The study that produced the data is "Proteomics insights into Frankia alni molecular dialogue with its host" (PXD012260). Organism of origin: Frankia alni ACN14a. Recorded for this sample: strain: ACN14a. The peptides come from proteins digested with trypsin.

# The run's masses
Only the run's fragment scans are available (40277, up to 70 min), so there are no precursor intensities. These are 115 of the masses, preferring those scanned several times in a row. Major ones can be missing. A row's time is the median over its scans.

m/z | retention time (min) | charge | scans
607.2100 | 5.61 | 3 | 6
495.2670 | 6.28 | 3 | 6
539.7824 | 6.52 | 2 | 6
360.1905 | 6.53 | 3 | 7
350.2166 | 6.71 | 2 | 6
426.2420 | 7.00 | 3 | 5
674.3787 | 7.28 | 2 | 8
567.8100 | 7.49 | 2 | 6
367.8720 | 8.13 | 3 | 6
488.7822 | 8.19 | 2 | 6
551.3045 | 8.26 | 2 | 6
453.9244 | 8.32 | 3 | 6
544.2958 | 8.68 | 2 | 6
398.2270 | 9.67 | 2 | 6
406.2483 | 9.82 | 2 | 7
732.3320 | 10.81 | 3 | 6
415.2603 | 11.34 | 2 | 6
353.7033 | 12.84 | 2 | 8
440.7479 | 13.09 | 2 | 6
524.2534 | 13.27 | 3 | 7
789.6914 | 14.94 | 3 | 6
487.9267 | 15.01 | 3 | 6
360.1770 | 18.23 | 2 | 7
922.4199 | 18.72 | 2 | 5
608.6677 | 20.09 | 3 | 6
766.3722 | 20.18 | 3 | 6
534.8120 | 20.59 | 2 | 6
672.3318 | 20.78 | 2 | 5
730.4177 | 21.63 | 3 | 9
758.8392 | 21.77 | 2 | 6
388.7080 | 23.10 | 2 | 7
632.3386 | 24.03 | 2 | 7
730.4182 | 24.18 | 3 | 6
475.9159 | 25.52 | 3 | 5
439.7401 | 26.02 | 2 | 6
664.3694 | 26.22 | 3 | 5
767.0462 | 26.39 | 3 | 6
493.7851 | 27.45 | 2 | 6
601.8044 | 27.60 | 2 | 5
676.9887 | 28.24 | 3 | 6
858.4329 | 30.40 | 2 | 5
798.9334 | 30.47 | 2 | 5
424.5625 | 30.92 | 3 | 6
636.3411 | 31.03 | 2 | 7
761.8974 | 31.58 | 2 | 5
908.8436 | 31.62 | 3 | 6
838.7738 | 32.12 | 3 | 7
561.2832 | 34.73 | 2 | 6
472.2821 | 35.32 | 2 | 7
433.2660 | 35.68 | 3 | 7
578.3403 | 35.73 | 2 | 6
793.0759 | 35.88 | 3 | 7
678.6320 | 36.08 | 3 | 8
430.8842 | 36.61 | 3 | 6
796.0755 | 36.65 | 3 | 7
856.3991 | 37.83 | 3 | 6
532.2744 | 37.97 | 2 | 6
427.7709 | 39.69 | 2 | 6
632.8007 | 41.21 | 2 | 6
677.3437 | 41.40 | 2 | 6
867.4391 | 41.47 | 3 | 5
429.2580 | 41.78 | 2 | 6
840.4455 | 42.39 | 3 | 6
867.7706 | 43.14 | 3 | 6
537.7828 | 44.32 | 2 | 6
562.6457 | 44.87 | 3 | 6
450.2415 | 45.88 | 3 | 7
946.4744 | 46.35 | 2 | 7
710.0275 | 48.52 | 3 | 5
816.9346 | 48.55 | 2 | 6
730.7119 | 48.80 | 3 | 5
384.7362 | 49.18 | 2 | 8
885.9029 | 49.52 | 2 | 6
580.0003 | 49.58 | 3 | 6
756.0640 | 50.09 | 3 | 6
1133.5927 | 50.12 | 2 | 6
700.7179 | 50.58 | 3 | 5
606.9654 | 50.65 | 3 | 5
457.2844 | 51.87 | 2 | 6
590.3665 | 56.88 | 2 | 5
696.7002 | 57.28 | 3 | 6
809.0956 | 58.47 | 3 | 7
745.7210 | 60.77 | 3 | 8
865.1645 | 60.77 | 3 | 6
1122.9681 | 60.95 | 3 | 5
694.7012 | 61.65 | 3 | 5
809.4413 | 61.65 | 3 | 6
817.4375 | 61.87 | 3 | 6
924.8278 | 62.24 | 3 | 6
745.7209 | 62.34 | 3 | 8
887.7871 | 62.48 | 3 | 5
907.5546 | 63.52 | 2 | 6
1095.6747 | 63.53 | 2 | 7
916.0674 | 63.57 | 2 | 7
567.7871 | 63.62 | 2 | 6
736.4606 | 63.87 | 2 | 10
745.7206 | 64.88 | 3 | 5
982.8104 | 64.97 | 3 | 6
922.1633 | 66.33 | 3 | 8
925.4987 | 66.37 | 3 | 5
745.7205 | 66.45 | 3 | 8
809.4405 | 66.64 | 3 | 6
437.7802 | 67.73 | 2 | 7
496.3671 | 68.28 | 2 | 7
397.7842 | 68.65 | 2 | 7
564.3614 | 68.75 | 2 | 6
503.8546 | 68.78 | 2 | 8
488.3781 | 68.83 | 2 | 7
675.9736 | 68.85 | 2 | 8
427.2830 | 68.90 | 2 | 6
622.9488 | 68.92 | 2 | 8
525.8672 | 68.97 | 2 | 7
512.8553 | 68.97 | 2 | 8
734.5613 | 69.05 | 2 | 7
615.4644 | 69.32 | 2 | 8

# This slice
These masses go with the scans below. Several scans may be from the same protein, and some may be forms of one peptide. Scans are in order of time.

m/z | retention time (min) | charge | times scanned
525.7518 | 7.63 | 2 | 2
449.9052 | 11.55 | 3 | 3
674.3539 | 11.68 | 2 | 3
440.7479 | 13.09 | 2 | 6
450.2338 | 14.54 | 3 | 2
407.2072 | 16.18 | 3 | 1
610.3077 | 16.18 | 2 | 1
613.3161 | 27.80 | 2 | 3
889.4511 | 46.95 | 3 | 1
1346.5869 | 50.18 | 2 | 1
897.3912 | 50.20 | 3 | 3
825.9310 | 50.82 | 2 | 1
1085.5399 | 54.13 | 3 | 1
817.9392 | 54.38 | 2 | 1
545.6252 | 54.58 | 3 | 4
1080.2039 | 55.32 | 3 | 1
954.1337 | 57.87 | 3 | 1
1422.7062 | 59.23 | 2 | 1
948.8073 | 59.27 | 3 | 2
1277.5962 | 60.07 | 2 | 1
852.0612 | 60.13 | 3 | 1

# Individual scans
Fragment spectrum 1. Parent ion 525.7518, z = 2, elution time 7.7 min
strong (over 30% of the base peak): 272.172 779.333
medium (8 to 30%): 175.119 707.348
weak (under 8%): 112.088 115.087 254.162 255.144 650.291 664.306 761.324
Candidate sequences:
  EQYSRDPR 0.90
Peak assignments:
R-NH3 immonium	112.09
y1	175.12
y2-H2O	254.16
y2-NH3	255.14
y2	272.17
b5	664.31
b6-H2O	761.32
b6	779.33

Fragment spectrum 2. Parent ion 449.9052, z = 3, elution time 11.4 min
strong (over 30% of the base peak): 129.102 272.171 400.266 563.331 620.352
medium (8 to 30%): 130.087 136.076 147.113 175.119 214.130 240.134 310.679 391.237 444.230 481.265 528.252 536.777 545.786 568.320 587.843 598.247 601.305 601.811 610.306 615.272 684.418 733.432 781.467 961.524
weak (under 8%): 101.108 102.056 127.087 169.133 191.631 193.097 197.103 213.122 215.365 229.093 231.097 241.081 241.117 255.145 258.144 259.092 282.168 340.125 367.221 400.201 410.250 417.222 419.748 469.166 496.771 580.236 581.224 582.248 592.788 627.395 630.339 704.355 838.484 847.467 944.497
Candidate sequences:
  KEEGGNLGYKPR 0.99
Peak assignments:
a1	101.11
E immonium	102.06
Y immonium	136.08
y1	175.12
internal GGN	229.09
internal EE-CO	231.10
b2-H2O	240.13
internal EE-H2O	241.08
b2-NH3	241.12
y2-NH3	255.15
b2	258.14
internal EE	259.09
y2	272.17
y4++	282.17
y5++	310.68
y6++	367.22
y3	400.27
precursor-NH3+++	444.23
y9++	481.27
y10-H2O++	536.78
y10++	545.79
y4	563.33
b6-NH3	598.25
y11-H2O++	601.31
y11-H2O++ isotope	601.81
y11++	610.31
b6	615.27
y5	620.35
y6	733.43
y9-NH3	944.50
y9	961.52
Probably mixed in: GRPVTGPGNRPLK [z=3] - y1 147.11, b2 214.13, b4 410.25, b6 568.32, y5 627.40, y6 684.42, y7 781.47, y8 838.48

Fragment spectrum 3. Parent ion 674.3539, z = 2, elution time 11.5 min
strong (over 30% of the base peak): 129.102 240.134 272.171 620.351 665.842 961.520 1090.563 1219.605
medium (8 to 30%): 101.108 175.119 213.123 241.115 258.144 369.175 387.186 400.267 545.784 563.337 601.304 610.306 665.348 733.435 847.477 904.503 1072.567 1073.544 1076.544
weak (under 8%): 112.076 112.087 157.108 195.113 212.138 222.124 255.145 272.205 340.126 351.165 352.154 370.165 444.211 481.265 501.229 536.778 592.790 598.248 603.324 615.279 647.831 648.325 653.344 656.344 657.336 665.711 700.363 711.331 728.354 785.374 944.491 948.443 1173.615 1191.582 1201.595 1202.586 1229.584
The same neutral mass as scan 2, in a different charge state and at about the same time. The peaks in common include scan 2's y2, y3, y5, y6, y9, y9++, y10++ and y11++.
Candidate sequences:
  KEEGGNLGYKPR 0.99
Peak assignments:
a1	101.11
R-NH3 immonium	112.09
y1-H2O	157.11
y1	175.12
b2-H2O	240.13
b2-NH3	241.12
y2-NH3	255.15
b2	258.14
y2	272.17
b3-H2O	369.18
b3-NH3	370.17
b3	387.19
y3	400.27
b4	444.21
y9++	481.27
b5	501.23
y10-H2O++	536.78
y10++	545.78
b6-NH3	598.25
y11-H2O++	601.30
y5-NH3	603.32
y11++	610.31
b6	615.28
y5	620.35
precursor-H2O++	665.35
precursor-NH3++	665.84
a7	700.36
b7-NH3	711.33
b7	728.35
y6	733.44
b8	785.37
y7	847.48
y8	904.50
y9-NH3	944.49
b9	948.44
y9	961.52
y10-NH3	1073.54
b10	1076.54
y10	1090.56
y11-H2O	1201.60
y11-NH3	1202.59
y11	1219.61

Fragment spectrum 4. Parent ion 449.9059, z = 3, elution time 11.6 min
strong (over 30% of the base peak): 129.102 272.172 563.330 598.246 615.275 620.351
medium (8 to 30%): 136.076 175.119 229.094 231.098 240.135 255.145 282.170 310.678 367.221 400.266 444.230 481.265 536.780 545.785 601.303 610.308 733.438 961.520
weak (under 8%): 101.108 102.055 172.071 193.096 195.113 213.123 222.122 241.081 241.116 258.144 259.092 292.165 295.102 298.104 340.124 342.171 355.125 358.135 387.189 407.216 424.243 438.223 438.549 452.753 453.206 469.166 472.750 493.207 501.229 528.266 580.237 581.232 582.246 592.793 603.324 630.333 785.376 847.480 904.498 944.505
Same precursor as scan 2 and at about the same time. Shared peaks include that scan's y5, y5++, y6, y6++, y9, y9++, y10++ and y11++.
Candidate sequences:
  KEEGGNLGYKPR 0.99
Peak assignments:
a1	101.11
E immonium	102.06
Y immonium	136.08
internal GN	172.07
y1	175.12
internal GGN	229.09
internal EE-CO	231.10
b2-H2O	240.14
internal EE-H2O	241.08
b2-NH3	241.12
y2-NH3	255.15
b2	258.14
internal EE	259.09
y2	272.17
y4++	282.17
internal YK	292.17
y5++	310.68
internal EGGN	358.14
y6++	367.22
b3	387.19
y3	400.27
y7++	424.24
precursor-NH3+++	444.23
y8++	452.75
y9-NH3++	472.75
y9++	481.27
b5	501.23
y10-H2O++	536.78
y10++	545.79
y4	563.33
b6-NH3	598.25
y11-H2O++	601.30
y5-NH3	603.32
y11++	610.31
b6	615.28
y5	620.35
y6	733.44
b8	785.38
y7	847.48
y8	904.50
y9	961.52

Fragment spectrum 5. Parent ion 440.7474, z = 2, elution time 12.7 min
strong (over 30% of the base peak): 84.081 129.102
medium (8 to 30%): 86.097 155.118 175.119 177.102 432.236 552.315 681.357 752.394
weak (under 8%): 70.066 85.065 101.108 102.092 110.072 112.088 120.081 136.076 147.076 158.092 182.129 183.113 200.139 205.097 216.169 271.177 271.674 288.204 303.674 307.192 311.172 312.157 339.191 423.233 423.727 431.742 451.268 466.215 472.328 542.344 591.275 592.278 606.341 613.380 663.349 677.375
Candidate sequences:
  KAETYLR 0.99
Peak assignments:
K-NH3 immonium	84.08
L/I immonium	86.10
a1	101.11
R-NH3 immonium	112.09
Y immonium	136.08
y1-NH3	158.09
y1	175.12
b2-H2O	182.13
b2-NH3	183.11
b2	200.14
y2-NH3	271.18
y2	288.20
b3-H2O	311.17
b3-NH3	312.16
precursor-H2O++	431.74
precursor-NH3++	432.24
y3	451.27
y4	552.32
y5-H2O	663.35
y5	681.36
y6	752.39

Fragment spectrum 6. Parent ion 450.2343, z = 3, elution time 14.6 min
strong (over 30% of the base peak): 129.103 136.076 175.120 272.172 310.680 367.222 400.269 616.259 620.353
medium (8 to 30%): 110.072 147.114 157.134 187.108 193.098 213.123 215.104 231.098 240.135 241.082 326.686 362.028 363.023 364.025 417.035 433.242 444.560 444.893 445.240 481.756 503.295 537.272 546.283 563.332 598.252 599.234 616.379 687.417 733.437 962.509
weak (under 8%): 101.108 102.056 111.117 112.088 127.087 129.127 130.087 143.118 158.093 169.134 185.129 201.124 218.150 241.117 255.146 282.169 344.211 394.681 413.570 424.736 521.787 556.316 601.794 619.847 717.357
Relative to scan 4, the neutral mass is about 0.99 Da heavier. Recurring here: scan 4's y2, y3, y4, y4++, y5, y5++, y6 and y6++. Moved by the same mass, divided by the ion's charge: that scan's b6 to 616.26, y7++ to 424.74, y9 to 962.51, y9++ to 481.76, y10++ to 546.28.
Candidate sequences:
  KEEGGN[+0.9840]LGYKPR 0.99
Peak assignments:
a1	101.11
E immonium	102.06
R-NH3 immonium	112.09
Y immonium	136.08
y1-NH3	158.09
y1	175.12
b2-H2O	240.14
b2-NH3	241.12
y2-NH3	255.15
y2	272.17
y4++	282.17
y5++	310.68
y6++	367.22
y3	400.27
y7++	424.74
precursor-NH3+++	444.56
precursor-NH3+++ isotope	444.89
y9++	481.76
y10-H2O++	537.27
y10++	546.28
y4	563.33
b6-H2O	598.25
b6-NH3	599.23
y11-H2O++	601.79
b6	616.26
y5	620.35
y6	733.44
y9	962.51

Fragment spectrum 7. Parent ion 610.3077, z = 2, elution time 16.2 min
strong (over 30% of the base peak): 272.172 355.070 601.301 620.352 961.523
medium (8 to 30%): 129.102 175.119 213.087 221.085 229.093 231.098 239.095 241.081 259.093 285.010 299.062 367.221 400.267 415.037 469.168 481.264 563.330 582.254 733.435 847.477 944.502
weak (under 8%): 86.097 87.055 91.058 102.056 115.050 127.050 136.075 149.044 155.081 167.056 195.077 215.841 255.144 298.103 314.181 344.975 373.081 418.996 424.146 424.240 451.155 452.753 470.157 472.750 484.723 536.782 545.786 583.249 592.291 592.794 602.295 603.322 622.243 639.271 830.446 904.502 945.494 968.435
Relative to scan 3, this peptide measures about 128.09 Da lighter. Shared peaks include that scan's y3, y5, y6, y7, y8, y9, y9++ and y10++. Shifted by that mass: scan 3's b3 to 259.09 (b2 here).
Candidate sequences:
  EEGGNLGYKPR 0.99
Peak assignments:
L/I immonium	86.10
N immonium	87.06
a1	102.06
internal GG	115.05
Y immonium	136.08
y1	175.12
internal GGN	229.09
a2	231.10
b2-H2O	241.08
y2-NH3	255.14
b2	259.09
y2	272.17
b3-H2O	298.10
y6++	367.22
y3	400.27
y7++	424.24
y8++	452.75
b5-H2O	469.17
b5-NH3	470.16
y9-NH3++	472.75
y9++	481.26
y10-H2O++	536.78
y10++	545.79
y4	563.33
b6-H2O	582.25
precursor-H2O++	601.30
y5-NH3	603.32
y5	620.35
b7-H2O	639.27
y6	733.44
y7-NH3	830.45
y7	847.48
y8	904.50
y9-NH3	944.50
y9	961.52

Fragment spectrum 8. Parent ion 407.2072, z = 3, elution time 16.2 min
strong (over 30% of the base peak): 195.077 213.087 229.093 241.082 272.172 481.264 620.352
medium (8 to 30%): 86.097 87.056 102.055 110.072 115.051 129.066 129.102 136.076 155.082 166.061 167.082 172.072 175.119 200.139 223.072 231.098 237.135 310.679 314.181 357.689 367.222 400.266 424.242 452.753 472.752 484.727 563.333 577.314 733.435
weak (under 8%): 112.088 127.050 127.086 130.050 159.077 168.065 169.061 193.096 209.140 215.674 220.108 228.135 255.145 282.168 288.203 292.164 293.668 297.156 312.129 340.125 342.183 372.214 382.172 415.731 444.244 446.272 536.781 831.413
Same neutral mass as scan 7, at another charge and at about the same time. Recurring here: scan 7's y3, y4, y5, y6, y6++, y7++, y8++ and y9++.
Candidate sequences:
  EEGGNLGYKPR 0.99
Peak assignments:
L/I immonium	86.10
N immonium	87.06
a1	102.06
R-NH3 immonium	112.09
internal GG	115.05
Y immonium	136.08
internal GN	172.07
y1	175.12
internal NL-CO	200.14
internal NL	228.14
internal GGN	229.09
a2	231.10
b2-H2O	241.08
y2-NH3	255.15
y2	272.17
y4++	282.17
internal YK	292.16
y5++	310.68
y6++	367.22
y3	400.27
y7-NH3++	415.73
y7++	424.24
y8-NH3++	444.24
y8++	452.75
y9-NH3++	472.75
y9++	481.26
y10-H2O++	536.78
y4	563.33
y5	620.35
y6	733.44

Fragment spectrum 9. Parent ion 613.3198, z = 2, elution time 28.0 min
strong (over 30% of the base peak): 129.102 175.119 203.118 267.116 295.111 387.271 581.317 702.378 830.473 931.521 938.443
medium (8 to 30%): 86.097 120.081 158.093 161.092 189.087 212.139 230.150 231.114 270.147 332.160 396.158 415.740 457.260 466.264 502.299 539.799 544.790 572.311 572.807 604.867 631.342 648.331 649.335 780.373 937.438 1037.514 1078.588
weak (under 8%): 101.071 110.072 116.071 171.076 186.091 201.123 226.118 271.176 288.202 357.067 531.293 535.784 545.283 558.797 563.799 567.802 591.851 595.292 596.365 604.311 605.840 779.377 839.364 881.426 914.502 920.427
Candidate sequences:
  M[+15.9949]FTKAEDVLR 0.90
Peak assignments:
L/I immonium	86.10
F immonium	120.08
y1-NH3	158.09
y1	175.12
internal TK-H2O	212.14
internal TK	230.15
b2-CH4SO	231.11
a2	267.12
y2-NH3	271.18
y2	288.20
b2	295.11
b3-CH4SO	332.16
y3	387.27
b3	396.16
y7++	415.74
y8-H2O++	457.26
y8++	466.26
y4	502.30
b5-CH4SO	531.29
y9++	539.80
precursor-CH4SO++	581.32
b5	595.29
precursor-H2O++	604.31
y5	631.34
y6	702.38
y7	830.47
b7	839.36
y8-NH3	914.50
b8-H2O	920.43
y8	931.52
y9	1078.59

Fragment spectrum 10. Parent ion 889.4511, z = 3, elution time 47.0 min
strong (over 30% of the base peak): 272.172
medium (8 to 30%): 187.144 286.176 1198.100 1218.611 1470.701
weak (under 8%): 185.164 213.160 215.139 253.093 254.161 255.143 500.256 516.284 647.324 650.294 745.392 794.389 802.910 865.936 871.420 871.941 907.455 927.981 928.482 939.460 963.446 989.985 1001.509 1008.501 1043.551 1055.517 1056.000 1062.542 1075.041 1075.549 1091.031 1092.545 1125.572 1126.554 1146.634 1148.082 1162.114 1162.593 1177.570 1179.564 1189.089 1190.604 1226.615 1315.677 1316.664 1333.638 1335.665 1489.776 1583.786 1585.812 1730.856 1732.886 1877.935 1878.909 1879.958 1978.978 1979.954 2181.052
Candidate sequences:
  TLAMTFFIHDPITKEQYSRDPR 0.90
Peak assignments:
a2	187.14
b2	215.14
internal HD	253.09
y2-H2O	254.16
y2-NH3	255.14
y2	272.17
b3	286.18
b5-H2O	500.26
b6-H2O	647.32
y12++	745.39
b7-H2O	794.39
y13++	802.91
y15++	927.98
b16-H2O++	928.48
y16++	1001.51
b9	1062.54
y17++	1075.04
y17++ isotope	1075.55
y18++	1125.57
b10	1177.57
b20-H2O++	1189.09
b20++	1198.10
y20++	1226.62
y12	1489.78

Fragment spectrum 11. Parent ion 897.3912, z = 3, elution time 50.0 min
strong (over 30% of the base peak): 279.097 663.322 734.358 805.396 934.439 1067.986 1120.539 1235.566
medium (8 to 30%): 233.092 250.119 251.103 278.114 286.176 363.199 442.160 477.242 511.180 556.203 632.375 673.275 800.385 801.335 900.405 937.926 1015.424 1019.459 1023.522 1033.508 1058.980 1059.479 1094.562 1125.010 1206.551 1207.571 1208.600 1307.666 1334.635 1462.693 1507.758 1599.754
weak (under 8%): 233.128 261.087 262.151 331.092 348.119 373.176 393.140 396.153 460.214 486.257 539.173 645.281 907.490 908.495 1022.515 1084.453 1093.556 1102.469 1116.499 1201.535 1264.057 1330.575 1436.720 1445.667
Candidate sequences:
  YDYNPYGSMHQVDSVEAAWNTSR 0.99
Peak assignments:
internal YN-CO	250.12
a2	251.10
b2-H2O	261.09
y2	262.15
internal YN	278.11
b2	279.10
y3	363.20
internal DYN	393.14
b3	442.16
y4-NH3	460.21
y4	477.24
b4-NH3	539.17
b4	556.20
y5	663.32
internal PYGSMH	673.28
y6	734.36
y14++	800.39
y7	805.40
y16-H2O++	900.41
y8	934.44
y17++	937.93
y18++	1019.46
y9	1033.51
y19-H2O++	1058.98
y19-NH3++	1059.48
y19++	1067.99
y20-NH3++	1116.50
y10	1120.54
y20++	1125.01
y11	1235.57
y22++	1264.06
y12	1334.64
y13-NH3	1445.67
y13	1462.69
y14	1599.75
Probably mixed in: TAIAEVNADTSSPFQLK [z=2] - b3 286.18, b5 486.26, y5 632.38, y8 907.49, y9 1022.52, y10 1093.56

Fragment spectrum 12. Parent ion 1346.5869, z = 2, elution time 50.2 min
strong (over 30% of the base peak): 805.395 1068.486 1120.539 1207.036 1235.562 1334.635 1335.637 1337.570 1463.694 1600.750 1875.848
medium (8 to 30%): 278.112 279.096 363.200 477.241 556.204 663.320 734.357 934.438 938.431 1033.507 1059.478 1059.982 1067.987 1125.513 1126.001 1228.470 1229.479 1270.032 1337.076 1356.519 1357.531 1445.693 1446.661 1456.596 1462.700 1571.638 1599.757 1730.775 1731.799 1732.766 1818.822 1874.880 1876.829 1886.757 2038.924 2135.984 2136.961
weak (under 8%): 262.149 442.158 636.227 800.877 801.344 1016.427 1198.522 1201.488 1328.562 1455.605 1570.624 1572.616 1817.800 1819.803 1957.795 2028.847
Candidate sequences:
  YDYNPYGSMHQ[+0.9840]VDSVEAAWNTSR isolated at M+1 0.90
Peak assignments:
y2	262.15
internal YN	278.11
b2	279.10
y3	363.20
b3	442.16
y4	477.24
b4	556.20
b5-NH3	636.23
y5	663.32
y6	734.36
y14++	800.88
y7	805.40
y8	934.44
y17++	938.43
y9	1033.51
y19-H2O++	1059.48
y19-NH3++	1059.98
y19++	1068.49
y10	1120.54
y20++	1125.51
y21-NH3++	1198.52
y21++	1207.04
b10	1228.47
b10 isotope	1229.48
y11	1235.56
y12	1334.64
y12 isotope	1335.64
precursor-H2O++	1337.08
precursor-NH3++	1337.57
b11	1357.53
y13-H2O	1445.69
y13-NH3	1446.66
b12	1456.60
y13	1463.69
b13	1571.64
y14	1600.75
y15	1731.80
y16	1818.82
y17	1875.85
b16	1886.76
b17	1957.80
b18	2028.85
y18	2038.92
y19	2135.98

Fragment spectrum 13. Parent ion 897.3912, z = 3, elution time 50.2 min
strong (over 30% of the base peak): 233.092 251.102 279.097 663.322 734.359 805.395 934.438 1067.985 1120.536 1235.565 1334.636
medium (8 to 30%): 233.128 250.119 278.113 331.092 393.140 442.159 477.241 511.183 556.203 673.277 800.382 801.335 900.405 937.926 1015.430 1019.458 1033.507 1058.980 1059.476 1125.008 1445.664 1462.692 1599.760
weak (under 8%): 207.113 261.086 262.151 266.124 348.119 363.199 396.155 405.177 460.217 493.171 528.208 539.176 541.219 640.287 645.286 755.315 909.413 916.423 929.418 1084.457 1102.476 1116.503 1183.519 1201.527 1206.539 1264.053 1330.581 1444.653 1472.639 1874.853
Same precursor as scan 11 and at about the same time. The peaks in common include scan 11's y13, y14, y14++, y17++, y18++, y19++, y20++ and y22++.
Candidate sequences:
  YDYNPYGSMHQVDSVEAAWNTSR 0.99
Peak assignments:
internal YN-CO	250.12
a2	251.10
b2-H2O	261.09
y2	262.15
internal HQ	266.12
internal YN	278.11
b2	279.10
y3	363.20
internal DYN	393.14
internal PYGS	405.18
b3	442.16
y4-NH3	460.22
y4	477.24
a4	528.21
b4-NH3	539.18
b4	556.20
y5	663.32
internal PYGSMH	673.28
y6	734.36
y14++	800.38
y7	805.40
y16-H2O++	900.41
y16++	909.41
y8-H2O	916.42
y17-NH3++	929.42
y8	934.44
y17++	937.93
y18++	1019.46
y9	1033.51
y19-H2O++	1058.98
y19-NH3++	1059.48
y19++	1067.99
y20-NH3++	1116.50
y10	1120.54
y20++	1125.01
y21++	1206.54
y11	1235.57
y22++	1264.05
y12	1334.64
y13-NH3	1445.66
y13	1462.69
y14	1599.76
y17	1874.85

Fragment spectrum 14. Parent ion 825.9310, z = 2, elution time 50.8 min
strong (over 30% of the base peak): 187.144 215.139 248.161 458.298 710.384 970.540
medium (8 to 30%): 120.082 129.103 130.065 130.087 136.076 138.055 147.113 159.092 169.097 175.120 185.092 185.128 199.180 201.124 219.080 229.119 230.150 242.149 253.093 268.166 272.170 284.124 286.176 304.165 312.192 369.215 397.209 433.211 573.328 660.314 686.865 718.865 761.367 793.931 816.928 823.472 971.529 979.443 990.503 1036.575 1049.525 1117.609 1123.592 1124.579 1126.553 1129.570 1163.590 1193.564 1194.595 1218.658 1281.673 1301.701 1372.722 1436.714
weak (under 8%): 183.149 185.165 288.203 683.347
Relative to scan 10, this peptide measures about 1015.48 Da lighter. Shared peaks include scan 10's b2 and b3. Moved by the same mass, divided by the ion's charge: scan 10's y20++ to 718.87 (y12++ here).
Candidate sequences:
  TLAM[+15.9949]TFFIHDPITK 0.99
Peak assignments:
F immonium	120.08
y1-H2O	129.10
y1-NH3	130.09
y1	147.11
internal LA	185.13
a2	187.14
b2	215.14
internal AM[+15.9949]	219.08
y2-H2O	230.15
y2	248.16
internal HD	253.09
b3-H2O	268.17
b3	286.18
internal PIT	312.19
b4-CH4SO	369.22
b4	433.21
y4	458.30
y5	573.33
y11++	683.35
y12-CH4SO++	686.87
y6	710.38
y12++	718.87
precursor-CH4SO++	793.93
precursor-H2O++	816.93
y7	823.47
y8	970.54
y9	1117.61
b10-CH4SO	1129.57
b10	1193.56
y10	1218.66
y12-CH4SO	1372.72
y12	1436.71

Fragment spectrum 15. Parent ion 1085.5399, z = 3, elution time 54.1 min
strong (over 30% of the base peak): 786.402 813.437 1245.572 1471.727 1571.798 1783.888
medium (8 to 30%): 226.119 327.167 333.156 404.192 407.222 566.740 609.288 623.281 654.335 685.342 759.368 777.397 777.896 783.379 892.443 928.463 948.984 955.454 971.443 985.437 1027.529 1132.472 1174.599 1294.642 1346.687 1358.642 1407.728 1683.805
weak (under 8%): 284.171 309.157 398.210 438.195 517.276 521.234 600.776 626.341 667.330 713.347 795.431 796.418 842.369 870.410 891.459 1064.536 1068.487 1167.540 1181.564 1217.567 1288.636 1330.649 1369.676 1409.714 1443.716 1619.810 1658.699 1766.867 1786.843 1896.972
Candidate sequences:
  GFQAIHESDM[+15.9949]LLLPDPQTAFVDPFREHK 0.99
Peak assignments:
internal PQ	226.12
y2	284.17
internal PQT-H2O	309.16
internal PQT	327.17
b3	333.16
b4	404.19
y6++	407.22
internal PDPQ	438.20
b5	517.28
b10++	566.74
b11++	623.28
a6	626.34
b6	654.34
internal PFREH	667.33
y13-H2O++	777.40
y13-NH3++	777.90
b7	783.38
y13++	786.40
y6-H2O	795.43
y6-NH3	796.42
y6	813.44
b8	870.41
y15++	892.44
y7	928.46
y16++	948.98
b9	985.44
y8	1027.53
b10	1132.47
y9	1174.60
b11-CH4SO	1181.56
b12-CH4SO	1294.64
a12	1330.65
y11	1346.69
b12	1358.64
y23++	1369.68
b13-CH4SO	1407.73
b13	1471.73
y13	1571.80
b15-CH4SO	1619.81
b15	1683.81
y15	1783.89
y16	1896.97

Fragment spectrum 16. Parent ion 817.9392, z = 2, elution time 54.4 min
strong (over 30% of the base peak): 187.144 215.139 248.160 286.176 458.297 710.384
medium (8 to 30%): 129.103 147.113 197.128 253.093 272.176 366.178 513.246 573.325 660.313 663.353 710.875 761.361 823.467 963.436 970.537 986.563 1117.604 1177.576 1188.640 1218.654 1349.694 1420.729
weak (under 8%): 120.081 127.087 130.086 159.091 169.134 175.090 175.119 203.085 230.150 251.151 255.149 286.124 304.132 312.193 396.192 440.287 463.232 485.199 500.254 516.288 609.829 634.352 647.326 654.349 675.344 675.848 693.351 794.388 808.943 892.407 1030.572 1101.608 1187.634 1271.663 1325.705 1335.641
Against scan 14, the neutral mass is about 15.98 Da lighter. Shared peaks include scan 14's y2, y4, y5, y6, y7, y8, y9 and y10. Moved by the same mass, divided by the ion's charge: scan 14's b10 to 1177.58, y11++ to 675.34, y12 to 1420.73, y12++ to 710.88.
Candidate sequences:
  TLAMTFFIHDPITK 0.90
Peak assignments:
F immonium	120.08
y1-H2O	129.10
y1-NH3	130.09
y1	147.11
internal AM-CO	175.09
a2	187.14
b2-H2O	197.13
internal AM	203.09
b2	215.14
y2-H2O	230.15
y2	248.16
internal IH	251.15
internal HD	253.09
internal AMT-H2O	286.12
b3	286.18
internal AMT	304.13
internal PIT	312.19
internal IHD	366.18
internal TFF	396.19
y4-H2O	440.29
y4	458.30
internal IHDP	463.23
b5-H2O	500.25
internal FIHD	513.25
y5	573.33
y10++	609.83
b6-H2O	647.33
y11++	675.34
y11++ isotope	675.85
y6-NH3	693.35
y6	710.38
y12++	710.88
b7-H2O	794.39
y7	823.47
y8	970.54
y9	1117.60
b10	1177.58
y10	1218.65
y11	1349.69
y12	1420.73

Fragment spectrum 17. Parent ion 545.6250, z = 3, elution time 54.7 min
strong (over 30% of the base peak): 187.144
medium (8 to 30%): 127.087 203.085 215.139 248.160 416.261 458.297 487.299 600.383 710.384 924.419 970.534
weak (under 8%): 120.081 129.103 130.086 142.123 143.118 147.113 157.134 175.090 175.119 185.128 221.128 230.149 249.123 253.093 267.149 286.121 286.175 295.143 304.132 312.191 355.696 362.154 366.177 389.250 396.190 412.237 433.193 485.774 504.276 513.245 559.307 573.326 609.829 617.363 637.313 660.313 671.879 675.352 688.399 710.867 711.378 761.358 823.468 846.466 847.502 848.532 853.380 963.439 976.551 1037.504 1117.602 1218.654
Same neutral mass as scan 16, in a different charge state and at about the same time. Recurring here: that scan's y6, y7, y8, y9, y10, y10++, y11++ and y12++.
Candidate sequences:
  TLAMTFFIHDPITK 0.99
Peak assignments:
F immonium	120.08
y1-H2O	129.10
y1-NH3	130.09
y1	147.11
internal LA-CO	157.13
internal AM-CO	175.09
internal LA	185.13
a2	187.14
internal AM	203.09
b2	215.14
internal TF-CO	221.13
y2-H2O	230.15
y2	248.16
internal TF	249.12
internal HD	253.09
internal FF-CO	267.15
internal AMT-H2O	286.12
b3	286.18
internal FF	295.14
internal AMT	304.13
internal PIT	312.19
y6++	355.70
internal IHD	366.18
internal TFF	396.19
y7++	412.24
y4	458.30
y8++	485.77
internal FIHD	513.25
y9++	559.31
y5	573.33
y10++	609.83
y11++	675.35
y6	710.38
y12++	710.87
y7	823.47
y8	970.53
y9	1117.60
y10	1218.65

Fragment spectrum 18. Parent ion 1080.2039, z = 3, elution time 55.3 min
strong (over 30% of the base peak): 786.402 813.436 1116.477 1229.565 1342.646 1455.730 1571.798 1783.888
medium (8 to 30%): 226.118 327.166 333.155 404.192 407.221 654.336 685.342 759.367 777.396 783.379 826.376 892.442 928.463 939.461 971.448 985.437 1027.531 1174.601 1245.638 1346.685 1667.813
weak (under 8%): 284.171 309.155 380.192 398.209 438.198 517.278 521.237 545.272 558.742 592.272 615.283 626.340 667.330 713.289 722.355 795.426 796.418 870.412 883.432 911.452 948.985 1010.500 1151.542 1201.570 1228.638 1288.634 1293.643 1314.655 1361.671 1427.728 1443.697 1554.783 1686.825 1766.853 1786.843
Compared with scan 15, the neutral mass is about 16.01 Da lighter. Shared peaks include that scan's y8, y9, y11, y13, y13++, y15, y15++ and y16++. Moved by the same mass, divided by the ion's charge: scan 15's b10 to 1116.48, b10++ to 558.74, b11++ to 615.28, b12 to 1342.65, b13 to 1455.73.
Candidate sequences:
  GFQAIHESDMLLLPDPQTAFVDPFREHK 0.99
Peak assignments:
internal PQ	226.12
y2	284.17
internal PQT-H2O	309.16
internal PQT	327.17
b3	333.16
internal IHE	380.19
b4	404.19
y6++	407.22
internal PDPQ	438.20
b5	517.28
internal PQTAF	545.27
b10++	558.74
b11++	615.28
a6	626.34
b6	654.34
internal PFREH	667.33
y13-H2O++	777.40
b7	783.38
y13++	786.40
y6-H2O	795.43
y6-NH3	796.42
y6	813.44
b8	870.41
y15-H2O++	883.43
y15++	892.44
y7	928.46
y16++	948.99
b9	985.44
y8-NH3	1010.50
y8	1027.53
b10	1116.48
y9	1174.60
a11	1201.57
b11	1229.57
y10	1245.64
a12	1314.66
b12	1342.65
y11	1346.69
y23++	1361.67
a13	1427.73
b13	1455.73
y13-NH3	1554.78
y13	1571.80
b15	1667.81
y14	1686.83
y15-NH3	1766.85
y15	1783.89

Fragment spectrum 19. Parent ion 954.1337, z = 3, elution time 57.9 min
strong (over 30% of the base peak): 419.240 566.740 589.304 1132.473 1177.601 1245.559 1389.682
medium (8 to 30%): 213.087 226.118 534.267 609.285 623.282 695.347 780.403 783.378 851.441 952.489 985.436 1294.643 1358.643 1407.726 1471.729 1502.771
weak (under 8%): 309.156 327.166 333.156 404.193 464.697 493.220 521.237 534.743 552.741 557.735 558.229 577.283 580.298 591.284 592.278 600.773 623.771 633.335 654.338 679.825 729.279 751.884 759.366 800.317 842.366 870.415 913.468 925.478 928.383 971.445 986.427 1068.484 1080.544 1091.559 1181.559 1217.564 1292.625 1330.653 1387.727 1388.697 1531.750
Against scan 15, this peptide measures about 394.22 Da lighter. Shared peaks include that scan's b7, b8, b9, b10, b10++, b11++, b12 and b13. Shifted by that mass, divided by the ion's charge: that scan's y11 to 952.49 (y8 here), y13 to 1177.60 (y10 here), y13++ to 589.30 (y10++ here), y15 to 1389.68 (y12 here), y15++ to 695.35 (y12++ here).
Candidate sequences:
  GFQAIHESDM[+15.9949]LLLPDPQTAFVDPFR 0.99
Peak assignments:
internal PD	213.09
internal PQ	226.12
internal PQT-H2O	309.16
internal PQT	327.17
b3	333.16
b4	404.19
y3	419.24
b9++	493.22
y4	534.27
b10-H2O++	557.74
b10-NH3++	558.23
b10++	566.74
y10-H2O++	580.30
y10++	589.30
b11++	623.28
y5	633.34
b6	654.34
b12++	679.83
y12++	695.35
y13++	751.88
y6	780.40
b7	783.38
y7	851.44
b8	870.42
y8	952.49
b9	985.44
y9	1080.54
b10	1132.47
y10	1177.60
b11-CH4SO	1181.56
a11	1217.56
b11	1245.56
y11	1292.63
b12-CH4SO	1294.64
a12	1330.65
b12	1358.64
y12	1389.68
b13-CH4SO	1407.73
b13	1471.73
y13	1502.77

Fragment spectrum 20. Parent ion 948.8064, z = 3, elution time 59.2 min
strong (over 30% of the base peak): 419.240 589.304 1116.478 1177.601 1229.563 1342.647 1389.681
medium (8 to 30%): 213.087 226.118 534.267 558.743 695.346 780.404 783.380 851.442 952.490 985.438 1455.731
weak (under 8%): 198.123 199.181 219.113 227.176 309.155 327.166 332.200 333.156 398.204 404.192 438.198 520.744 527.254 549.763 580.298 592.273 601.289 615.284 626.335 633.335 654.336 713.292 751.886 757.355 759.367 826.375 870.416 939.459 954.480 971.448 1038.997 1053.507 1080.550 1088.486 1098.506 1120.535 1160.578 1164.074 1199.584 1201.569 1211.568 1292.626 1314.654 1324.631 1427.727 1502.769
Relative to scan 19, this peptide measures about 15.98 Da lighter. The peaks in common include that scan's y9, y10, y10++, y11, y12, y12++, y13 and y13++. Shifted by that mass, divided by the ion's charge: scan 19's b10 to 1116.48, b10++ to 558.74, b11 to 1229.56, b11++ to 615.28, b12 to 1342.65.
Candidate sequences:
  GFQAIHESDMLLLPDPQTAFVDPFR 0.99
Peak assignments:
internal PQ-CO	198.12
internal LL-CO	199.18
internal PD	213.09
internal AF	219.11
internal PQ	226.12
internal LL	227.18
internal PQT-H2O	309.16
internal PQT	327.17
b3	333.16
internal PQTA	398.20
b4	404.19
y3	419.24
internal PDPQ	438.20
y4	534.27
b10++	558.74
y10-H2O++	580.30
y10++	589.30
b11++	615.28
y5	633.34
b6	654.34
y12++	695.35
y13++	751.89
y6	780.40
b7	783.38
y7	851.44
b8	870.42
y8	952.49
b9	985.44
y9	1080.55
a10	1088.49
b10	1116.48
y10-NH3	1160.58
y10	1177.60
a11	1201.57
b11	1229.56
y11	1292.63
a12	1314.65
b12-H2O	1324.63
b12	1342.65
y12	1389.68
a13	1427.73
b13	1455.73
y13	1502.77

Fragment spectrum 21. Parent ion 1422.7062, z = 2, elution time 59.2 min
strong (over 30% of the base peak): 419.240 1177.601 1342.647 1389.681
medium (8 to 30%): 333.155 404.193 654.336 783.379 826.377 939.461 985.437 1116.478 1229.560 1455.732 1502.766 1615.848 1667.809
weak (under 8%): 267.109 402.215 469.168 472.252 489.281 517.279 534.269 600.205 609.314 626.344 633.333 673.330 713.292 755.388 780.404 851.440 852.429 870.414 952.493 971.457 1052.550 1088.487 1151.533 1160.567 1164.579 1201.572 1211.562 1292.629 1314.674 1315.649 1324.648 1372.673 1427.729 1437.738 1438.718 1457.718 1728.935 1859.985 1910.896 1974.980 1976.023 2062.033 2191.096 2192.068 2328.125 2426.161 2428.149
The same neutral mass as scan 20, in a different charge state and at about the same time. Recurring here: scan 20's y5, y6, y7, y8, y10, y11, y12 and y13.
Candidate sequences:
  GFQAIHESDMLLLPDPQTAFVDPFR 0.99
Peak assignments:
internal HE	267.11
b3	333.16
y3-NH3	402.22
b4	404.19
y3	419.24
internal HESD	469.17
a5	489.28
b5	517.28
y4	534.27
a6	626.34
y5	633.33
b6	654.34
a7	755.39
y6	780.40
b7	783.38
y7	851.44
b8	870.41
y8	952.49
b9	985.44
a10	1088.49
b10	1116.48
y10-NH3	1160.57
y20++	1164.58
y10	1177.60
a11	1201.57
b11-H2O	1211.56
b11	1229.56
y11	1292.63
b12-H2O	1324.65
b12	1342.65
y12	1389.68
a13	1427.73
b13	1455.73
y13	1502.77
y14	1615.85
b15	1667.81
y15	1728.94
y16	1859.99
y18	2062.03
y20	2328.13
b22	2426.16

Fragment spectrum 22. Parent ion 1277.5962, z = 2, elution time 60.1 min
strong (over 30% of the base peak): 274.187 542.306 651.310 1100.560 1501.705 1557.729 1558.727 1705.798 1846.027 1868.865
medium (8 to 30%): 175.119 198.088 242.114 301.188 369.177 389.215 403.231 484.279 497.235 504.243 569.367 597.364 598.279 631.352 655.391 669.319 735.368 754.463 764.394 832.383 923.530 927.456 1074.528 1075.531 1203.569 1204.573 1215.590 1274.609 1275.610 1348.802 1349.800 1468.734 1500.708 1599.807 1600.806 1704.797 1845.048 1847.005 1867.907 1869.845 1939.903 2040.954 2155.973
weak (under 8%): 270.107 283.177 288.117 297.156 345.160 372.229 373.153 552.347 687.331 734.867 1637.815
Candidate sequences:
  GTGIADTAYFGPEAEFYIFDDVR 0.99
Peak assignments:
y1	175.12
b3-H2O	198.09
internal ADT-H2O	270.11
y2	274.19
internal ADT	288.12
y3	389.22
b6-H2O	497.24
y4	504.24
b7-H2O	598.28
y5	651.31
b8-H2O	669.32
b8	687.33
y6	764.39
b9-H2O	832.38
y7	927.46
y8	1074.53
y8 isotope	1075.53
y9	1203.57
y9 isotope	1204.57
y10	1274.61
y10 isotope	1275.61
y12	1500.71
y13	1557.73
y13 isotope	1558.73
y14	1704.80

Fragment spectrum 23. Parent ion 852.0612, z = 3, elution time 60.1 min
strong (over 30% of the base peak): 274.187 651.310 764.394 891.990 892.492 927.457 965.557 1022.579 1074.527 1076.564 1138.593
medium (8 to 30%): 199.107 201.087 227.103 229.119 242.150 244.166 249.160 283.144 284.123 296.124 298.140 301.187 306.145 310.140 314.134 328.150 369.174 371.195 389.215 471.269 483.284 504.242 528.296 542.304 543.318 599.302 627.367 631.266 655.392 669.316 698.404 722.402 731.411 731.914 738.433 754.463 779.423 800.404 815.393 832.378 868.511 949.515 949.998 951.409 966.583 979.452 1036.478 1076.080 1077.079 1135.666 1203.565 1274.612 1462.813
Same neutral mass as scan 22, in a different charge state and at about the same time. Shared peaks include that scan's y3, y4, y5, y6, y7, y8, y9 and y10.
Candidate sequences:
  GTGIADTAYFGPEAEFYIFDDVR 0.90
Peak assignments:
internal GIA	242.15
y2	274.19
internal GPE	284.12
internal PEA	298.14
y3	389.22
y4	504.24
y5	651.31
b8-H2O	669.32
y6	764.39
b9-H2O	832.38
y7	927.46
b10-H2O	979.45
b11-H2O	1036.48
y8	1074.53
y9	1203.57
y10	1274.61

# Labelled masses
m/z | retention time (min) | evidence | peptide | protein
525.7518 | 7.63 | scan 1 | EQYSRDPR | glnA
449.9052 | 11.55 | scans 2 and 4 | KEEGGNLGYKPR | glnA
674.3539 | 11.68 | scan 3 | KEEGGNLGYKPR | glnA
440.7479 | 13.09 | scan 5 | KAETYLR | glnA
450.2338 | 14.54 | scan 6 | KEEGGN[+0.9840]LGYKPR | glnA
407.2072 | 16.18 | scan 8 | EEGGNLGYKPR | glnA
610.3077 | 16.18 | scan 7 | EEGGNLGYKPR | glnA
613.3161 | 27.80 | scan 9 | M[+15.9949]FTKAEDVLR | glnA
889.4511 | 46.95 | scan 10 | TLAMTFFIHDPITKEQYSRDPR | glnA
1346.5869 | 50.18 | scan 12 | YDYNPYGSMHQ[+0.9840]VDSVEAAWNTSR isolated at M+1 | glnA
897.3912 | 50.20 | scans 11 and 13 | YDYNPYGSMHQVDSVEAAWNTSR | glnA
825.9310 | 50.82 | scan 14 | TLAM[+15.9949]TFFIHDPITK | glnA
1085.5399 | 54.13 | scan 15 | GFQAIHESDM[+15.9949]LLLPDPQTAFVDPFREHK | glnA
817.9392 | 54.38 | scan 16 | TLAMTFFIHDPITK | glnA
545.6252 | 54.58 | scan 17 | TLAMTFFIHDPITK | glnA
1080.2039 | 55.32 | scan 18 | GFQAIHESDMLLLPDPQTAFVDPFREHK | glnA
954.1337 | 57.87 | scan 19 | GFQAIHESDM[+15.9949]LLLPDPQTAFVDPFR | glnA
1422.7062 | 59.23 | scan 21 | GFQAIHESDMLLLPDPQTAFVDPFR | glnA
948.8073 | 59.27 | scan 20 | GFQAIHESDMLLLPDPQTAFVDPFR | glnA
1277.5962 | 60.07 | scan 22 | GTGIADTAYFGPEAEFYIFDDVR | glnA
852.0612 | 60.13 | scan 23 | GTGIADTAYFGPEAEFYIFDDVR | glnA

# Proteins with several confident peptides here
- Scans 1, 2, 3, 4, 5, 6, 7, 8, 9, 10, 11, 12, 13, 14, 15, 16, 17, 18, 19, 20, 21, 22 and 23: 11 peptides of Glutamine synthetase (glnA, Q0RFE4). These scans cover residues 1-10, 59-108 and 113-177 of its 474 residues.